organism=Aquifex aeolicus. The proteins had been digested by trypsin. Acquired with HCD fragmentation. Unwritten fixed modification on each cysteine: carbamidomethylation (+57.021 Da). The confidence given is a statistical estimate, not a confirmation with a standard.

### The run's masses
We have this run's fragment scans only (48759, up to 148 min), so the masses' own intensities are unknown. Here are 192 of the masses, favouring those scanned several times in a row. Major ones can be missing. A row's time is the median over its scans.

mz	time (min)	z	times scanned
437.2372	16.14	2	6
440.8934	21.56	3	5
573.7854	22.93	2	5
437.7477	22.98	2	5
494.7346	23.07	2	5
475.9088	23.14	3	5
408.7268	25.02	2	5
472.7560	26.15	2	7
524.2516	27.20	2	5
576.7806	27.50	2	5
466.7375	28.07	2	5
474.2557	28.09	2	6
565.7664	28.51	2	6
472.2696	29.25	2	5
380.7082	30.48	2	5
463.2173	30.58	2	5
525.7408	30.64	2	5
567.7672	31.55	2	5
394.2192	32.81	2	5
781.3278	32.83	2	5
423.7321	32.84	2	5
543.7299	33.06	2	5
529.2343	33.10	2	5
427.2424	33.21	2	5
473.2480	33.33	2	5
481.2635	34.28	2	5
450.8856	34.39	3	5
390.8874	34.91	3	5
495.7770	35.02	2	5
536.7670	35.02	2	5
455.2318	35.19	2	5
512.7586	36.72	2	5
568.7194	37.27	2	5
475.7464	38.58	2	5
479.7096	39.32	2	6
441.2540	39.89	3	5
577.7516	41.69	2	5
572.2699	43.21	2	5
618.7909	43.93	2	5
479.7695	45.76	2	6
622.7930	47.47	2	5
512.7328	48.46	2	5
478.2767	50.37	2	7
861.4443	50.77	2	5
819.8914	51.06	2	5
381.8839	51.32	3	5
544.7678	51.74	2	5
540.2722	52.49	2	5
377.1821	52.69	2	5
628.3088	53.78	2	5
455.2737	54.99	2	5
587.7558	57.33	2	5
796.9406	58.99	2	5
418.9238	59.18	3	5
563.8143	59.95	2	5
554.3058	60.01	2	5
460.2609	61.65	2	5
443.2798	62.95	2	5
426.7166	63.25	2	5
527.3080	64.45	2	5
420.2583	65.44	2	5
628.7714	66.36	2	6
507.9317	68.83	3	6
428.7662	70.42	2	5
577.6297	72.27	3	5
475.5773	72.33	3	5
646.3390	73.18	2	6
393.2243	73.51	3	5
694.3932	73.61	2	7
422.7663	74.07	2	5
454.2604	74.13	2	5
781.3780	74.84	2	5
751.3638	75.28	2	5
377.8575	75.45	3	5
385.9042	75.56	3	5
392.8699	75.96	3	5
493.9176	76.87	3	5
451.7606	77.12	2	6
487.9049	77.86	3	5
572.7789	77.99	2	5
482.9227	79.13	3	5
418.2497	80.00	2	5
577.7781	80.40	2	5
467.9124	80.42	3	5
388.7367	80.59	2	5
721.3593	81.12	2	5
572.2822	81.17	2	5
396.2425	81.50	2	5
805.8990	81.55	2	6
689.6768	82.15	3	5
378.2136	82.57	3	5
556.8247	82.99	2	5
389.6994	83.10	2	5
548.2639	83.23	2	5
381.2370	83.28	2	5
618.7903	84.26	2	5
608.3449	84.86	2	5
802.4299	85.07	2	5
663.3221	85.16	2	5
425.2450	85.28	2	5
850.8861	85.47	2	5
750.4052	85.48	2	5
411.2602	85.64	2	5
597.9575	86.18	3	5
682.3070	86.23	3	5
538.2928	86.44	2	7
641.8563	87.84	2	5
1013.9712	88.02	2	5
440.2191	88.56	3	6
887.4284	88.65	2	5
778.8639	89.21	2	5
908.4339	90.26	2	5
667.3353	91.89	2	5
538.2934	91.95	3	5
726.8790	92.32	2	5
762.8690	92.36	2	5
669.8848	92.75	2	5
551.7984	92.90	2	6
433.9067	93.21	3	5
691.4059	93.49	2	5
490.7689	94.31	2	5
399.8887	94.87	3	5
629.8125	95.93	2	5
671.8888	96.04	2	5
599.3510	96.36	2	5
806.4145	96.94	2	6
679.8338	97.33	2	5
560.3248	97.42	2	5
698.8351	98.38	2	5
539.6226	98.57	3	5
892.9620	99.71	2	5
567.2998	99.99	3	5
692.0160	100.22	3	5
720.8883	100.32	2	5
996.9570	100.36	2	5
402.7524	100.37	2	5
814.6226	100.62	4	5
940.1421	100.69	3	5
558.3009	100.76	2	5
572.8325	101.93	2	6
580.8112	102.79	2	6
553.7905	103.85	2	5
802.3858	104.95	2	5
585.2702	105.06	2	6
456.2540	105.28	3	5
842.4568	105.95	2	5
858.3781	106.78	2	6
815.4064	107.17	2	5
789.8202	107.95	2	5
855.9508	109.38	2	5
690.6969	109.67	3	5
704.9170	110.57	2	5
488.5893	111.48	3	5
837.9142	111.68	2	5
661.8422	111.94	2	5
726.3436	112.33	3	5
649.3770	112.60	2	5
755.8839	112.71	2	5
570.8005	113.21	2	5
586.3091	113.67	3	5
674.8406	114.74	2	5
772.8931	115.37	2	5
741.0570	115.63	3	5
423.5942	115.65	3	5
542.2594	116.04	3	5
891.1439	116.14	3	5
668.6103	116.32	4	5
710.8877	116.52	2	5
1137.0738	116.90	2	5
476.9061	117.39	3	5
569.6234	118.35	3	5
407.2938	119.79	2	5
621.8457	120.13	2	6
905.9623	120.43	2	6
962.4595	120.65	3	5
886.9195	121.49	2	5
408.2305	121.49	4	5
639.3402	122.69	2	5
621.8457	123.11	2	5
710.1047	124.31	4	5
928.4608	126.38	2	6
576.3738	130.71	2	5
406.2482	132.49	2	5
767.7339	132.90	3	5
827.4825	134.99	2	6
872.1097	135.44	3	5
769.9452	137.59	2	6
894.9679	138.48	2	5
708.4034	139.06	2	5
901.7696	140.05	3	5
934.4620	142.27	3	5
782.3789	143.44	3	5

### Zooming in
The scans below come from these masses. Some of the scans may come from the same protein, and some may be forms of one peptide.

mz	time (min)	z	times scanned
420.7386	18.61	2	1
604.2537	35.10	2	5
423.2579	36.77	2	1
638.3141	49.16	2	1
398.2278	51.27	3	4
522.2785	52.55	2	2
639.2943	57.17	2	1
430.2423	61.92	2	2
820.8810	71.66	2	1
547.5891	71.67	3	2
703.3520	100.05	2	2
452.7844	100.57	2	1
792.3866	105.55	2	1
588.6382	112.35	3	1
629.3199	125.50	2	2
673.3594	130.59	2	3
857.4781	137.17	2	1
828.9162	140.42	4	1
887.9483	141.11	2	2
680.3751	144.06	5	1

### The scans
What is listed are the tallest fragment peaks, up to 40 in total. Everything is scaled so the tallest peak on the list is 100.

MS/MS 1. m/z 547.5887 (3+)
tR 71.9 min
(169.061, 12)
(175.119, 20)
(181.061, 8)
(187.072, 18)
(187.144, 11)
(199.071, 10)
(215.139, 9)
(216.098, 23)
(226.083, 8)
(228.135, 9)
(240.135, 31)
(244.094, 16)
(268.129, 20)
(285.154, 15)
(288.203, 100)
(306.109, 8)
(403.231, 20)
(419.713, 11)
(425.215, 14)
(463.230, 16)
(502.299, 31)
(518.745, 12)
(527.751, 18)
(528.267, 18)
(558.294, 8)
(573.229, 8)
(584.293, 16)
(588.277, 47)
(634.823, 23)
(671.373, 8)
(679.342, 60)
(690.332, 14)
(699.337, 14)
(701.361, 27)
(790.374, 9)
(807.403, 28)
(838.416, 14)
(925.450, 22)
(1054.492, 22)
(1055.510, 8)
ID: NEETLESHIYYSR (prob. 99%)
Matched peaks: 175.119 (y_1+), 187.144 (int TL-CO), 215.139 (int TL), 216.098 (a_2+), 226.083 (b_2-H2O+), 244.094 (b_2+), 419.713 (y_6++), 425.215 (y_3+), 463.230 (y_7++), 518.745 (y_8-H2O++), 527.751 (y_8++), 584.293 (y_9++), 588.277 (y_4+), 634.823 (y_10++), 690.332 (y_11-H2O++), 699.337 (y_11++), 701.361 (y_5+), 838.416 (y_6+), 925.450 (y_7+), 1054.492 (y_8+)

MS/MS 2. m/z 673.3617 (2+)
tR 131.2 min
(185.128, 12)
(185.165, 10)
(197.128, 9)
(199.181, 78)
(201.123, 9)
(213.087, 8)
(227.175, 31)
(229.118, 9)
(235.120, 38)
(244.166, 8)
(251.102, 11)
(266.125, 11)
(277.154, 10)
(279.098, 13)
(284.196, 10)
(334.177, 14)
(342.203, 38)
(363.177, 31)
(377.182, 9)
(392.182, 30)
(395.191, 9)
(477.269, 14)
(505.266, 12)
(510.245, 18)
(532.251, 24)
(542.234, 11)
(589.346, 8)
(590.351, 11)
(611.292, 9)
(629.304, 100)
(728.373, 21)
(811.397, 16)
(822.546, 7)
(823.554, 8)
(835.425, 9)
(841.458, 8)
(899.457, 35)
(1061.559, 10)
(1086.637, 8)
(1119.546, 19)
ID: GYIIPGLGDIGDR (prob. 60%)
Matched peaks: 334.177 (b_3+), 899.457 (y_9+)

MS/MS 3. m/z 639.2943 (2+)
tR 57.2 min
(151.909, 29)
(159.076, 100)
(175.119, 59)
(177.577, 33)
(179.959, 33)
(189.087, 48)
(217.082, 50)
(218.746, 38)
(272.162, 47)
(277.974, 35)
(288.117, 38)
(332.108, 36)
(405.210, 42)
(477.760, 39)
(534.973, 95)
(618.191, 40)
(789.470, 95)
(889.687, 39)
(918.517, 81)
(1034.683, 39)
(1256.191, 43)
ID: SEDEEGIITER (prob. 40%)
Matched peaks: 175.119 (y_1+), 189.087 (a_2+), 217.082 (b_2+), 332.108 (b_3+), 405.210 (y_3+)

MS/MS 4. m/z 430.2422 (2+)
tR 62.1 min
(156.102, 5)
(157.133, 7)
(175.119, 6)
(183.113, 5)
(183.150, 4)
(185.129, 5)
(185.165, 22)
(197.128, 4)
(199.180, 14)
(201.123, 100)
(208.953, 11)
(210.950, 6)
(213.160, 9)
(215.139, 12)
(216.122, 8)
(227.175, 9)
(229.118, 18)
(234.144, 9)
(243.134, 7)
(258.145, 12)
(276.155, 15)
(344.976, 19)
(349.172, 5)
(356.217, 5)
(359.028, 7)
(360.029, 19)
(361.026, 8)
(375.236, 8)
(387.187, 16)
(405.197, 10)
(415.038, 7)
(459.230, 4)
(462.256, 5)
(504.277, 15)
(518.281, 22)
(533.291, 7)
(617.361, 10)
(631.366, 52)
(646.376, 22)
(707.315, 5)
ID: DILLEEK (prob. 99%)
Matched peaks: 199.180 (int IL-CO), 201.123 (a_2+), 215.139 (int LE-CO), 227.175 (int IL), 229.118 (b_2+), 243.134 (int LE), 258.145 (y_2-H2O+), 276.155 (y_2+), 356.217 (int LLE), 387.187 (y_3-H2O+), 405.197 (y_3+), 518.281 (y_4+), 631.366 (y_5+)
Probably co-isolated: VILAIDSK (2+, m/z 429.77): 213.160 (b_2+), 234.144 (y_2+), 349.172 (y_3+), 462.256 (y_4+), 533.291 (y_5+), 646.376 (y_6+)

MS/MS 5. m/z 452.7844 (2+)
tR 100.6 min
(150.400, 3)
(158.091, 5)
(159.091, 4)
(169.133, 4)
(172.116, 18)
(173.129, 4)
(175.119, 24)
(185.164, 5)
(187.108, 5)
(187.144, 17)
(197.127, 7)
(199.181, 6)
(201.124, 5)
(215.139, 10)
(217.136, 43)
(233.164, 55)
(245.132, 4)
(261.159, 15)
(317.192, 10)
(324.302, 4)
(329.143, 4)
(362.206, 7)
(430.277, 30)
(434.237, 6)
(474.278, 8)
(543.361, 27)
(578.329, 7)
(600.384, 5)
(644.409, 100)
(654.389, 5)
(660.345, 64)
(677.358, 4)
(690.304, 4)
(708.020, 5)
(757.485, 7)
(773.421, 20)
ID: FLTILAAR (prob. 99%)
Matched peaks: 158.091 (y_1-NH3+), 175.119 (y_1+), 187.144 (int LT-CO), 197.127 (int LT-H2O), 215.139 (int LT), 233.164 (a_2+), 261.159 (b_2+), 317.192 (y_3+), 362.206 (b_3+), 430.277 (y_4+), 543.361 (y_5+), 644.409 (y_6+), 757.485 (y_7+)

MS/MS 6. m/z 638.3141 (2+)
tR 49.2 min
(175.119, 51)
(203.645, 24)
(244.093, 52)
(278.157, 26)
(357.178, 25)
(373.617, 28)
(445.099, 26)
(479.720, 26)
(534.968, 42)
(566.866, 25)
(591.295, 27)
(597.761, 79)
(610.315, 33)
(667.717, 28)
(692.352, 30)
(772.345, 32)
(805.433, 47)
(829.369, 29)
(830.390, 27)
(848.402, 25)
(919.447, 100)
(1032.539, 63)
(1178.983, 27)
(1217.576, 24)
ID: NEIAETNTLDR (prob. 99%)
Matched peaks: 175.119 (y_1+), 244.093 (b_2+), 357.178 (b_3+), 772.345 (b_7+), 830.390 (y_7-H2O+), 848.402 (y_7+), 919.447 (y_8+), 1032.539 (y_9+)

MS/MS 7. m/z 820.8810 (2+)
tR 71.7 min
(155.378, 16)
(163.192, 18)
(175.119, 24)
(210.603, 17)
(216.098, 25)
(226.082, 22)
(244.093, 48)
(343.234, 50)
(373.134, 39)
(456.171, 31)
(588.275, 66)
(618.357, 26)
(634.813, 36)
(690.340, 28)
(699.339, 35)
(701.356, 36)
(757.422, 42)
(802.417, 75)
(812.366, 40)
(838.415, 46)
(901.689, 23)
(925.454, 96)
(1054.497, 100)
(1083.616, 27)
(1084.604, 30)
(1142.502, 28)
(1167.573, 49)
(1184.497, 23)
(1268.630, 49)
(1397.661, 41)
The same neutral mass as scan 1, in a different charge state and at about the same time. Shared peaks include scan 1's y_1+, y_4+, y_5+, y_6+, y_7+, y_8+, y_10++ and y_11++.
ID: NEETLESHIYYSR (prob. 99%)
Matched peaks: 175.119 (y_1+), 216.098 (a_2+), 226.082 (b_2-H2O+), 244.093 (b_2+), 373.134 (b_3+), 456.171 (b_4-H2O+), 588.275 (y_4+), 634.813 (y_10++), 690.340 (y_11-H2O++), 699.339 (y_11++), 701.356 (y_5+), 812.366 (precursor-NH3++), 838.415 (y_6+), 925.454 (y_7+), 1054.497 (y_8+), 1167.573 (y_9+), 1268.630 (y_10+), 1397.661 (y_11+)

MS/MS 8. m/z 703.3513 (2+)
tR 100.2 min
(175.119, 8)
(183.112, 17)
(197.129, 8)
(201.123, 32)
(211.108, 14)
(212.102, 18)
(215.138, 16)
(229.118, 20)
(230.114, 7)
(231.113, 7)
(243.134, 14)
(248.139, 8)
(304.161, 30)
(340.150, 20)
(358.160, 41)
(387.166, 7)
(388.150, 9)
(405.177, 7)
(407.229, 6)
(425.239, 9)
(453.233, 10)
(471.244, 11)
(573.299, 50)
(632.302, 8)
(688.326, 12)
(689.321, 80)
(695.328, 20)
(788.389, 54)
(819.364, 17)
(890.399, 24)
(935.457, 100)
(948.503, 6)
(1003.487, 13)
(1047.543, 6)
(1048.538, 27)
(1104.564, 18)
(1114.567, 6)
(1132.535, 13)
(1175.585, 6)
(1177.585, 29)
ID: EVEIFVGNVDER (prob. 99%)
Matched peaks: 175.119 (y_1+), 201.123 (a_2+), 211.108 (b_2-H2O+), 215.138 (int EI-CO), 229.118 (b_2+), 243.134 (int EI), 304.161 (y_2+), 340.150 (b_3-H2O+), 358.160 (b_3+), 453.233 (b_4-H2O+), 471.244 (b_4+), 632.302 (y_5+), 689.321 (y_6+), 788.389 (y_7+), 935.457 (y_8+), 1048.538 (y_9+), 1177.585 (y_10+)
Probably co-isolated: QFELAMDPETAR (2+, m/z 704.33): 405.177 (b_3+), 573.299 (y_5+), 688.326 (y_6+), 819.364 (y_7+), 890.399 (y_8+), 1003.487 (y_9+), 1132.535 (y_10+)

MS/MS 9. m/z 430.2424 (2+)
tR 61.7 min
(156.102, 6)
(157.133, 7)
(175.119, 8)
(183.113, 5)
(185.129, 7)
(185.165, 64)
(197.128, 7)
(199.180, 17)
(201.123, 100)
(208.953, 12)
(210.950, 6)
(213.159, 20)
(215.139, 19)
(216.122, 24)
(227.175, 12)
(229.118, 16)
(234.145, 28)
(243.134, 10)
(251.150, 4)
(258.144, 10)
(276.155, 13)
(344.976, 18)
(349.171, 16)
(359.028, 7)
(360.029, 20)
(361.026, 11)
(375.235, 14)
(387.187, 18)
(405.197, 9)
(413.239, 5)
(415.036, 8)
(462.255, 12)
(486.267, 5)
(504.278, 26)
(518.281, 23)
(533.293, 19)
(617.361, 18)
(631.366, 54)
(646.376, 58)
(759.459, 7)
Same precursor as scan 4 and at about the same time. Recurring here: that scan's b_2+, y_2+, y_3+, y_4+ and y_5+.
ID: DILLEEK (prob. 99%)
Matched peaks: 201.123 (a_2+), 229.118 (b_2+), 258.144 (y_2-H2O+), 276.155 (y_2+), 387.187 (y_3-H2O+), 405.197 (y_3+), 518.281 (y_4+), 631.366 (y_5+)
Probably co-isolated: VILAIDSK (2+, m/z 429.77): 213.159 (b_2+), 234.145 (y_2+), 349.171 (y_3+), 462.255 (y_4+), 533.293 (y_5+), 646.376 (y_6+), 759.459 (y_7+)

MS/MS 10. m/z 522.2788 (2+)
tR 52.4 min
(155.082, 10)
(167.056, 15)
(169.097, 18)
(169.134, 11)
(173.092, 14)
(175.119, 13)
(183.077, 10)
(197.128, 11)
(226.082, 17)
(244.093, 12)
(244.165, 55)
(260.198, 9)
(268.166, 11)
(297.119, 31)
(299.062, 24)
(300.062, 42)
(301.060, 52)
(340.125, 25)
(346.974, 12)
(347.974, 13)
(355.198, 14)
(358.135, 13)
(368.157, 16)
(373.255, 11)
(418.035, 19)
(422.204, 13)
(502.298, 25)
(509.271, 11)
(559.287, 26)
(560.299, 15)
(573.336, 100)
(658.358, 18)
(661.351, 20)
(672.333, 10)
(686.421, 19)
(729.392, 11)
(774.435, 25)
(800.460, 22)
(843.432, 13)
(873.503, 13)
ID: ENNIAEVVR (prob. 99%)
Matched peaks: 175.119 (y_1+), 226.082 (b_2-H2O+), 244.093 (b_2+), 340.125 (b_3-H2O+), 358.135 (b_3+), 373.255 (y_3+), 502.298 (y_4+), 573.336 (y_5+), 686.421 (y_6+), 800.460 (y_7+)
Probably co-isolated: EANAVWEPK (2+, m/z 522.26): 244.165 (y_2+), 559.287 (y_4+), 658.358 (y_5+), 729.392 (y_6+), 843.432 (y_7+)

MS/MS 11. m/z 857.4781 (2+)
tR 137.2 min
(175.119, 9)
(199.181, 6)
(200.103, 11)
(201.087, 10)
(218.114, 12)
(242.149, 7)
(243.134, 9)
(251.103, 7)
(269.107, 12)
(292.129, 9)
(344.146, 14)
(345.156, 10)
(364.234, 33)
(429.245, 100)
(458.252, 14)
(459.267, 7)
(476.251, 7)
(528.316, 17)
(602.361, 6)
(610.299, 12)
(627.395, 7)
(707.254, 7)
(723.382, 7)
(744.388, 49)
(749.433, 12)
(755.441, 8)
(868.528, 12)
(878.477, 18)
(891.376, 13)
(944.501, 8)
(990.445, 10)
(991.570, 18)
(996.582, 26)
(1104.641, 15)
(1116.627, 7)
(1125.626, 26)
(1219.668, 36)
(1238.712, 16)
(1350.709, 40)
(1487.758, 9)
ID: AGLSFLEGALQVVPNAK (prob. 99%)
Matched peaks: 242.149 (b_3+), 429.245 (y_4+), 476.251 (b_5+), 528.316 (y_5+), 755.441 (y_7+), 868.528 (y_8+), 996.582 (y_10+), 1125.626 (y_11+), 1238.712 (y_12+)
Probably co-isolated: IIHMDLLEFSNIIR (2+, m/z 857.47): 175.119 (y_1+), 364.234 (b_3+), 602.361 (y_5+), 610.299 (b_5+), 723.382 (b_6+), 749.433 (y_6+), 878.477 (y_7+), 1104.641 (y_9+), 1219.668 (y_10+), 1350.709 (y_11+)

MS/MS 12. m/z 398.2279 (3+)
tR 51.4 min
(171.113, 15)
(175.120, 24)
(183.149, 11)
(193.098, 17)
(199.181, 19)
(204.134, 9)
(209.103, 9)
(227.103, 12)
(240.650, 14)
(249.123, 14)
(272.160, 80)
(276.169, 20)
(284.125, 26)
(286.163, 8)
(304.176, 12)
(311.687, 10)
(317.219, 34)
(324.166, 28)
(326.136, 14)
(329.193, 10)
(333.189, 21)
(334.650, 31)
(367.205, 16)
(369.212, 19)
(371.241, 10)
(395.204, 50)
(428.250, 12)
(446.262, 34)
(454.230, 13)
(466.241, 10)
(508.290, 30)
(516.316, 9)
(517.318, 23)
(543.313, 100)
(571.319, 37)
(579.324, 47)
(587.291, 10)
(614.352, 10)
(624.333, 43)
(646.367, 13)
ID: SVHAIAAPEGLK (prob. 99%)
Matched peaks: 171.113 (int GL), 209.103 (int HA), 227.103 (int PE), 272.160 (y_5++), 284.125 (int PEG), 317.219 (y_3+), 324.166 (b_3+), 395.204 (b_4+), 428.250 (y_4-H2O+), 446.262 (y_4+), 508.290 (b_5+), 543.313 (y_5+), 579.324 (b_6+), 614.352 (y_6+)

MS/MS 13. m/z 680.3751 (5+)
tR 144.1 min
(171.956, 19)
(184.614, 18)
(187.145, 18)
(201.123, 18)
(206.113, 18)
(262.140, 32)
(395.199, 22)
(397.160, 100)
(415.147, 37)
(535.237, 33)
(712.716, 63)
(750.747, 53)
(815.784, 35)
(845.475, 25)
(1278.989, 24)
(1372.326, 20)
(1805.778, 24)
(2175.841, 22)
ID: not identified

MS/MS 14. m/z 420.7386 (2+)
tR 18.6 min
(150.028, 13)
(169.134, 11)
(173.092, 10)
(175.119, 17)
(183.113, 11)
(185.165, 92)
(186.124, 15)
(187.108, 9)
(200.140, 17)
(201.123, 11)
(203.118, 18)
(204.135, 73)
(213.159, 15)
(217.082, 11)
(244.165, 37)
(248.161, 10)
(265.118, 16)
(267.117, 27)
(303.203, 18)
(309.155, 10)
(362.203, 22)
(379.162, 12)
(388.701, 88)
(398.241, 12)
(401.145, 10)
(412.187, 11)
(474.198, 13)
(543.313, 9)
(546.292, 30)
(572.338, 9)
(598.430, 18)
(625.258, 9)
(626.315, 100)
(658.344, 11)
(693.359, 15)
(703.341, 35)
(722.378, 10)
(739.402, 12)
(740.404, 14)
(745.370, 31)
ID: no reliable match

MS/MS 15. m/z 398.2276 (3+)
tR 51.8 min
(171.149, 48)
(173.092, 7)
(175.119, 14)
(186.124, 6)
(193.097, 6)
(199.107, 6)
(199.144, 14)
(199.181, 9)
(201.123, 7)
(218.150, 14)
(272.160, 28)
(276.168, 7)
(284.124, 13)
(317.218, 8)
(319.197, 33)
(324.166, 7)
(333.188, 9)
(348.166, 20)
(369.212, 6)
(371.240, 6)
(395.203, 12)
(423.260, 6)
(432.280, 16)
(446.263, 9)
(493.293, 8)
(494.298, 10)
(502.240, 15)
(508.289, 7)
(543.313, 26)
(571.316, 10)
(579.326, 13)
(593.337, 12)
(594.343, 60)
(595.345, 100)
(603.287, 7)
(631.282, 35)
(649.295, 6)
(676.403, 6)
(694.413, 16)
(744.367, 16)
Same precursor as scan 12 and at about the same time. Shared peaks include scan 12's b_3+, b_4+, b_5+, b_6+, y_3+, y_4+, y_5+ and y_5++.
ID: SVHAIAAPEGLK (prob. 99%)
Matched peaks: 272.160 (y_5++), 317.218 (y_3+), 324.166 (b_3+), 395.203 (b_4+), 446.263 (y_4+), 508.289 (b_5+), 543.313 (y_5+), 579.326 (b_6+)

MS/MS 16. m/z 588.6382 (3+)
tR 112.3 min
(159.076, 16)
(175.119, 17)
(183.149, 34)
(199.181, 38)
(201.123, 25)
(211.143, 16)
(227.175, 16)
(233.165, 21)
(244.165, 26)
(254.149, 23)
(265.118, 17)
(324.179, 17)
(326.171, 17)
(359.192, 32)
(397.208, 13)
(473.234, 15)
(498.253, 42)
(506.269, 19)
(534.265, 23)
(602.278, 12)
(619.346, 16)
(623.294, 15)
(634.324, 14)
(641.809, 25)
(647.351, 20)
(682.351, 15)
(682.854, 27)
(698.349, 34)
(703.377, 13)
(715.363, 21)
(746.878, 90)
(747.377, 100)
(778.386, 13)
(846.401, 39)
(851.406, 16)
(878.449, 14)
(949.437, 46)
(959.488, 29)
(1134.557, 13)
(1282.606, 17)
ID: ASLPIDAHLMIENPDK (prob. 99%)
Matched peaks: 159.076 (b_2+), 244.165 (a_3+), 254.149 (b_3-H2O+), 326.171 (int PID), 359.192 (y_3+), 397.208 (int PIDA), 473.234 (y_4+), 498.253 (y_13+++), 534.265 (int PIDAH), 602.278 (y_5+), 641.809 (y_11++), 647.351 (int PIDAHL), 698.349 (y_12++), 715.363 (y_6+), 746.878 (y_13++), 747.377 (y_13++ M+1), 846.401 (y_7+), 959.488 (y_8+), 1282.606 (y_11+)

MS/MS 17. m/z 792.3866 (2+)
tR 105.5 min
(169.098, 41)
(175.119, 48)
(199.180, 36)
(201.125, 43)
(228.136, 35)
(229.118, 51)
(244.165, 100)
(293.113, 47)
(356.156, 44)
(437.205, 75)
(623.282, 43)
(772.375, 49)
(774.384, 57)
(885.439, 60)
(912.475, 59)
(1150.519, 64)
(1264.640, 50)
ID: unknown

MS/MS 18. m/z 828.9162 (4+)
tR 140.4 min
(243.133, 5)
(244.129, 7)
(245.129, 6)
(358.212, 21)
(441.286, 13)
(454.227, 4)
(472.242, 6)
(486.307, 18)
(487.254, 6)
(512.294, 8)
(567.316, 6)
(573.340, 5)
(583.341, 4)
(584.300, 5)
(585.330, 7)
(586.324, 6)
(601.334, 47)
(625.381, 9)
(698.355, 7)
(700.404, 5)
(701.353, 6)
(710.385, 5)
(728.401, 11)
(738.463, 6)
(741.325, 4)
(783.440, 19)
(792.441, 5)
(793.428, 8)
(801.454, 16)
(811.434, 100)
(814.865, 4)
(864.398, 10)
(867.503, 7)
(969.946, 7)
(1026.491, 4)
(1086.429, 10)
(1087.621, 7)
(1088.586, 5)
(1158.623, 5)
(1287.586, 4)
ID: GGADILHYDVMDGHFVPNITAGYEILSHIR isolated at M+2 (prob. 90%)
Matched peaks: 512.294 (y_4+), 625.381 (y_5+), 738.463 (y_6+), 741.325 (b_14++), 783.440 (y_14-H2O++), 792.441 (y_14++), 814.865 (b_15++), 864.398 (b_16++), 867.503 (y_7+), 969.946 (b_18++), 1026.491 (b_19++), 1158.623 (y_10+), 1287.586 (b_12+)

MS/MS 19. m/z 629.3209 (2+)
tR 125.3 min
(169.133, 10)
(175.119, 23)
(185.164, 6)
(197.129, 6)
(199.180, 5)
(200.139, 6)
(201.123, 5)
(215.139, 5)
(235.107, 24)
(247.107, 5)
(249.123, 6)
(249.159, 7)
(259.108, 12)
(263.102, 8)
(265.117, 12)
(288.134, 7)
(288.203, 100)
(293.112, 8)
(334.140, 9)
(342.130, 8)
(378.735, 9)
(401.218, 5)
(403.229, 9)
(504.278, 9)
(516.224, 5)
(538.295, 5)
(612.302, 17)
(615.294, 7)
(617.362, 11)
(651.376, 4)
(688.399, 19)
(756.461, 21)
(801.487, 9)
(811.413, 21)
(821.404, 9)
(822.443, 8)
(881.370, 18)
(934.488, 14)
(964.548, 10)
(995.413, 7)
ID: none found

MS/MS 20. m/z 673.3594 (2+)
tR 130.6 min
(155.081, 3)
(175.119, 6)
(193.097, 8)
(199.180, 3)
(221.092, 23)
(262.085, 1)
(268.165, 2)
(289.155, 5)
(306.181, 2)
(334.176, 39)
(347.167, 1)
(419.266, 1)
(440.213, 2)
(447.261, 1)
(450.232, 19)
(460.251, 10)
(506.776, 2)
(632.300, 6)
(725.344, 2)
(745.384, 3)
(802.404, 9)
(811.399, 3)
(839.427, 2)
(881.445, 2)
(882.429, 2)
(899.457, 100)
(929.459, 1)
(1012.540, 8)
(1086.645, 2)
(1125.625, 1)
ID: GYIIPGLGDIGDR (prob. 99%)
Matched peaks: 155.081 (int PG), 175.119 (y_1+), 193.097 (a_2+), 221.092 (b_2+), 268.165 (int IPG), 306.181 (a_3+), 334.176 (b_3+), 347.167 (y_3+), 419.266 (a_4+), 440.213 (int PGLGD), 447.261 (b_4+), 450.232 (y_9++), 460.251 (y_4+), 506.776 (y_10++), 632.300 (y_6+), 745.384 (y_7+), 802.404 (y_8+), 881.445 (y_9-H2O+), 882.429 (y_9-NH3+), 899.457 (y_9+), 1012.540 (y_10+), 1125.625 (y_11+)

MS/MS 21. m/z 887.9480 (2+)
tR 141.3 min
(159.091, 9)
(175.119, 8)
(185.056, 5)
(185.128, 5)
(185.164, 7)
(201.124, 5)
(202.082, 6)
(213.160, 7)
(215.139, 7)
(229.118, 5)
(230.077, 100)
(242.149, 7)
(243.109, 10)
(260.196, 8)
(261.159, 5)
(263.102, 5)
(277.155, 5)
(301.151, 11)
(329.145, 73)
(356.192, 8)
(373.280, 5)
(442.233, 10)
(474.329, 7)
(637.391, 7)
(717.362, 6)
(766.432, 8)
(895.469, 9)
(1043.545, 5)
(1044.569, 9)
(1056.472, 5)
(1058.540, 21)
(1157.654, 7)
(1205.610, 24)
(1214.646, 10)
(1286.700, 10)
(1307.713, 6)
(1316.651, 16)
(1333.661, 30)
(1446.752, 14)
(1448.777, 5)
ID: DNVIQFYEEYTILK (prob. 99%)
Matched peaks: 185.164 (int VI-CO), 202.082 (a_2+), 213.160 (int VI), 215.139 (int TI), 230.077 (b_2+), 242.149 (int IQ), 260.196 (y_2+), 301.151 (a_3+), 329.145 (b_3+), 373.280 (y_3+), 442.233 (b_4+), 474.329 (y_4+), 637.391 (y_5+), 717.362 (b_6+), 766.432 (y_6+), 895.469 (y_7+), 1058.540 (y_8+), 1205.610 (y_9+), 1316.651 (y_10-NH3+), 1333.661 (y_10+), 1446.752 (y_11+)

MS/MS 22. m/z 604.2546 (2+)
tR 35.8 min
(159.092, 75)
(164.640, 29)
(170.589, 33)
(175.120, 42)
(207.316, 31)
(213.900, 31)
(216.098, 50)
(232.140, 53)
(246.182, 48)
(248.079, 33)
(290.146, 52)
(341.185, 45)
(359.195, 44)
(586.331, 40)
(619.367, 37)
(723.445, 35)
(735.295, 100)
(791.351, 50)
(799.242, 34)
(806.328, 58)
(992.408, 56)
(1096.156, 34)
ID: unknown

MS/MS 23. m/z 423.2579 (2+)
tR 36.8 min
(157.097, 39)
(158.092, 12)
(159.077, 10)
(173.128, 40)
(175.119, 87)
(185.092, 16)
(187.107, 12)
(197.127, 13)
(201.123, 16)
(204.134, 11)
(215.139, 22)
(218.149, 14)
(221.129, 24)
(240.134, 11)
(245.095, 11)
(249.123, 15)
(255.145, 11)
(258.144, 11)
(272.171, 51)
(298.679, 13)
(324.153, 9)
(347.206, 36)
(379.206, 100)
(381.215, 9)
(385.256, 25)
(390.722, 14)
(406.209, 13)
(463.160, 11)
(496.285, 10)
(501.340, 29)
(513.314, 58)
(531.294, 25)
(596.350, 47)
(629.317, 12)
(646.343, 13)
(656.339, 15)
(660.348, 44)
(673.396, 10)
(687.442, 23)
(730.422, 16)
ID: GTSVAVLAK (prob. 90%)
Matched peaks: 159.077 (b_2+), 201.123 (y_2-NH3+), 218.149 (y_2+), 501.340 (y_5+), 687.442 (y_7+)

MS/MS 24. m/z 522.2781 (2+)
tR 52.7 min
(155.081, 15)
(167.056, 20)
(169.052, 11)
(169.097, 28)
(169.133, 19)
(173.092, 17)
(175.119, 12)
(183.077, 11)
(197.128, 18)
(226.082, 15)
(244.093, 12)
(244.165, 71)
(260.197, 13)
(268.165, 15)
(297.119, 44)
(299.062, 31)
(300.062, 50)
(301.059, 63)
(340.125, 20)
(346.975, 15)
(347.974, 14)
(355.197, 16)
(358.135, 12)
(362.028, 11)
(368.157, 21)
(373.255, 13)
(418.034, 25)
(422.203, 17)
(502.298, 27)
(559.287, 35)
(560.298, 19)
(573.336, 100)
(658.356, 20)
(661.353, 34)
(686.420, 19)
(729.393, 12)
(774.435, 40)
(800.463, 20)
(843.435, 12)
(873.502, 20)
Same precursor as scan 10 and at about the same time. Shared peaks include scan 10's b_2+, b_3+, y_1+, y_3+, y_4+, y_5+, y_6+ and y_7+.
ID: ENNIAEVVR (prob. 99%)
Matched peaks: 175.119 (y_1+), 226.082 (b_2-H2O+), 244.093 (b_2+), 340.125 (b_3-H2O+), 358.135 (b_3+), 373.255 (y_3+), 502.298 (y_4+), 573.336 (y_5+), 686.420 (y_6+), 800.463 (y_7+)
Probably co-isolated: EANAVWEPK (2+, m/z 522.26): 244.165 (y_2+), 559.287 (y_4+), 658.356 (y_5+), 729.393 (y_6+), 843.435 (y_7+)

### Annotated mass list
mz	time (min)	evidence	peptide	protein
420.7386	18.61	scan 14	unknown	-
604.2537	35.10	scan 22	unknown	-
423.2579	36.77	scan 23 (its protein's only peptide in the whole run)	GTSVAVLAK	Uncharacterized protein (O67851) (rests on one peptide)
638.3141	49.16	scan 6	NEIAETNTLDR	Cyclic nucleotide binding protein (O67874)
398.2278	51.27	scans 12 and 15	SVHAIAAPEGLK	upp
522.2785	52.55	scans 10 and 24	ENNIAEVVR	rpe
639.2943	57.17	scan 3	SEDEEGIITER (only a guess)	Cyclic nucleotide binding protein (O67874), if the peptide is right
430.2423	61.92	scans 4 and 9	DILLEEK	upp
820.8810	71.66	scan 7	NEETLESHIYYSR	upp
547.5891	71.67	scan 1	NEETLESHIYYSR	upp
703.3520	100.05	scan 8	EVEIFVGNVDER	upp
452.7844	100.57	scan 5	FLTILAAR	nuoM2
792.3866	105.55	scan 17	unknown	-
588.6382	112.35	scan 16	ASLPIDAHLMIENPDK	rpe
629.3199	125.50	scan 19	unknown	-
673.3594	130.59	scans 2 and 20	GYIIPGLGDIGDR	upp
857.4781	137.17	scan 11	AGLSFLEGALQVVPNAK	upp
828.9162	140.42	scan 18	GGADILHYDVMDGHFVPNITAGYEILSHIR isolated at M+2	rpe
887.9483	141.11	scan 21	DNVIQFYEEYTILK	nuoM2
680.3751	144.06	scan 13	unknown	-

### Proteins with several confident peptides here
- Scans 1, 4, 7, 8, 9, 11, 12, 15 and 20: 6 peptides of Uracil phosphoribosyltransferase (upp, O67914). These scans cover residues 45-51, 78-94, 103-115, 154-165, 173-184 and 189-201 of its 208 residues. Scan 2 may belong here too.
- Scans 5 and 21: 2 peptides of NADH dehydrogenase I chain M (nuoM2, O67390). These scans cover residues 60-73 and 405-412 of its 501 residues.
- Scans 10, 16, 18 and 24: 3 peptides of Ribulose-phosphate 3-epimerase (rpe, O67098). These scans cover residues 26-55, 58-73 and 179-187 of its 222 residues.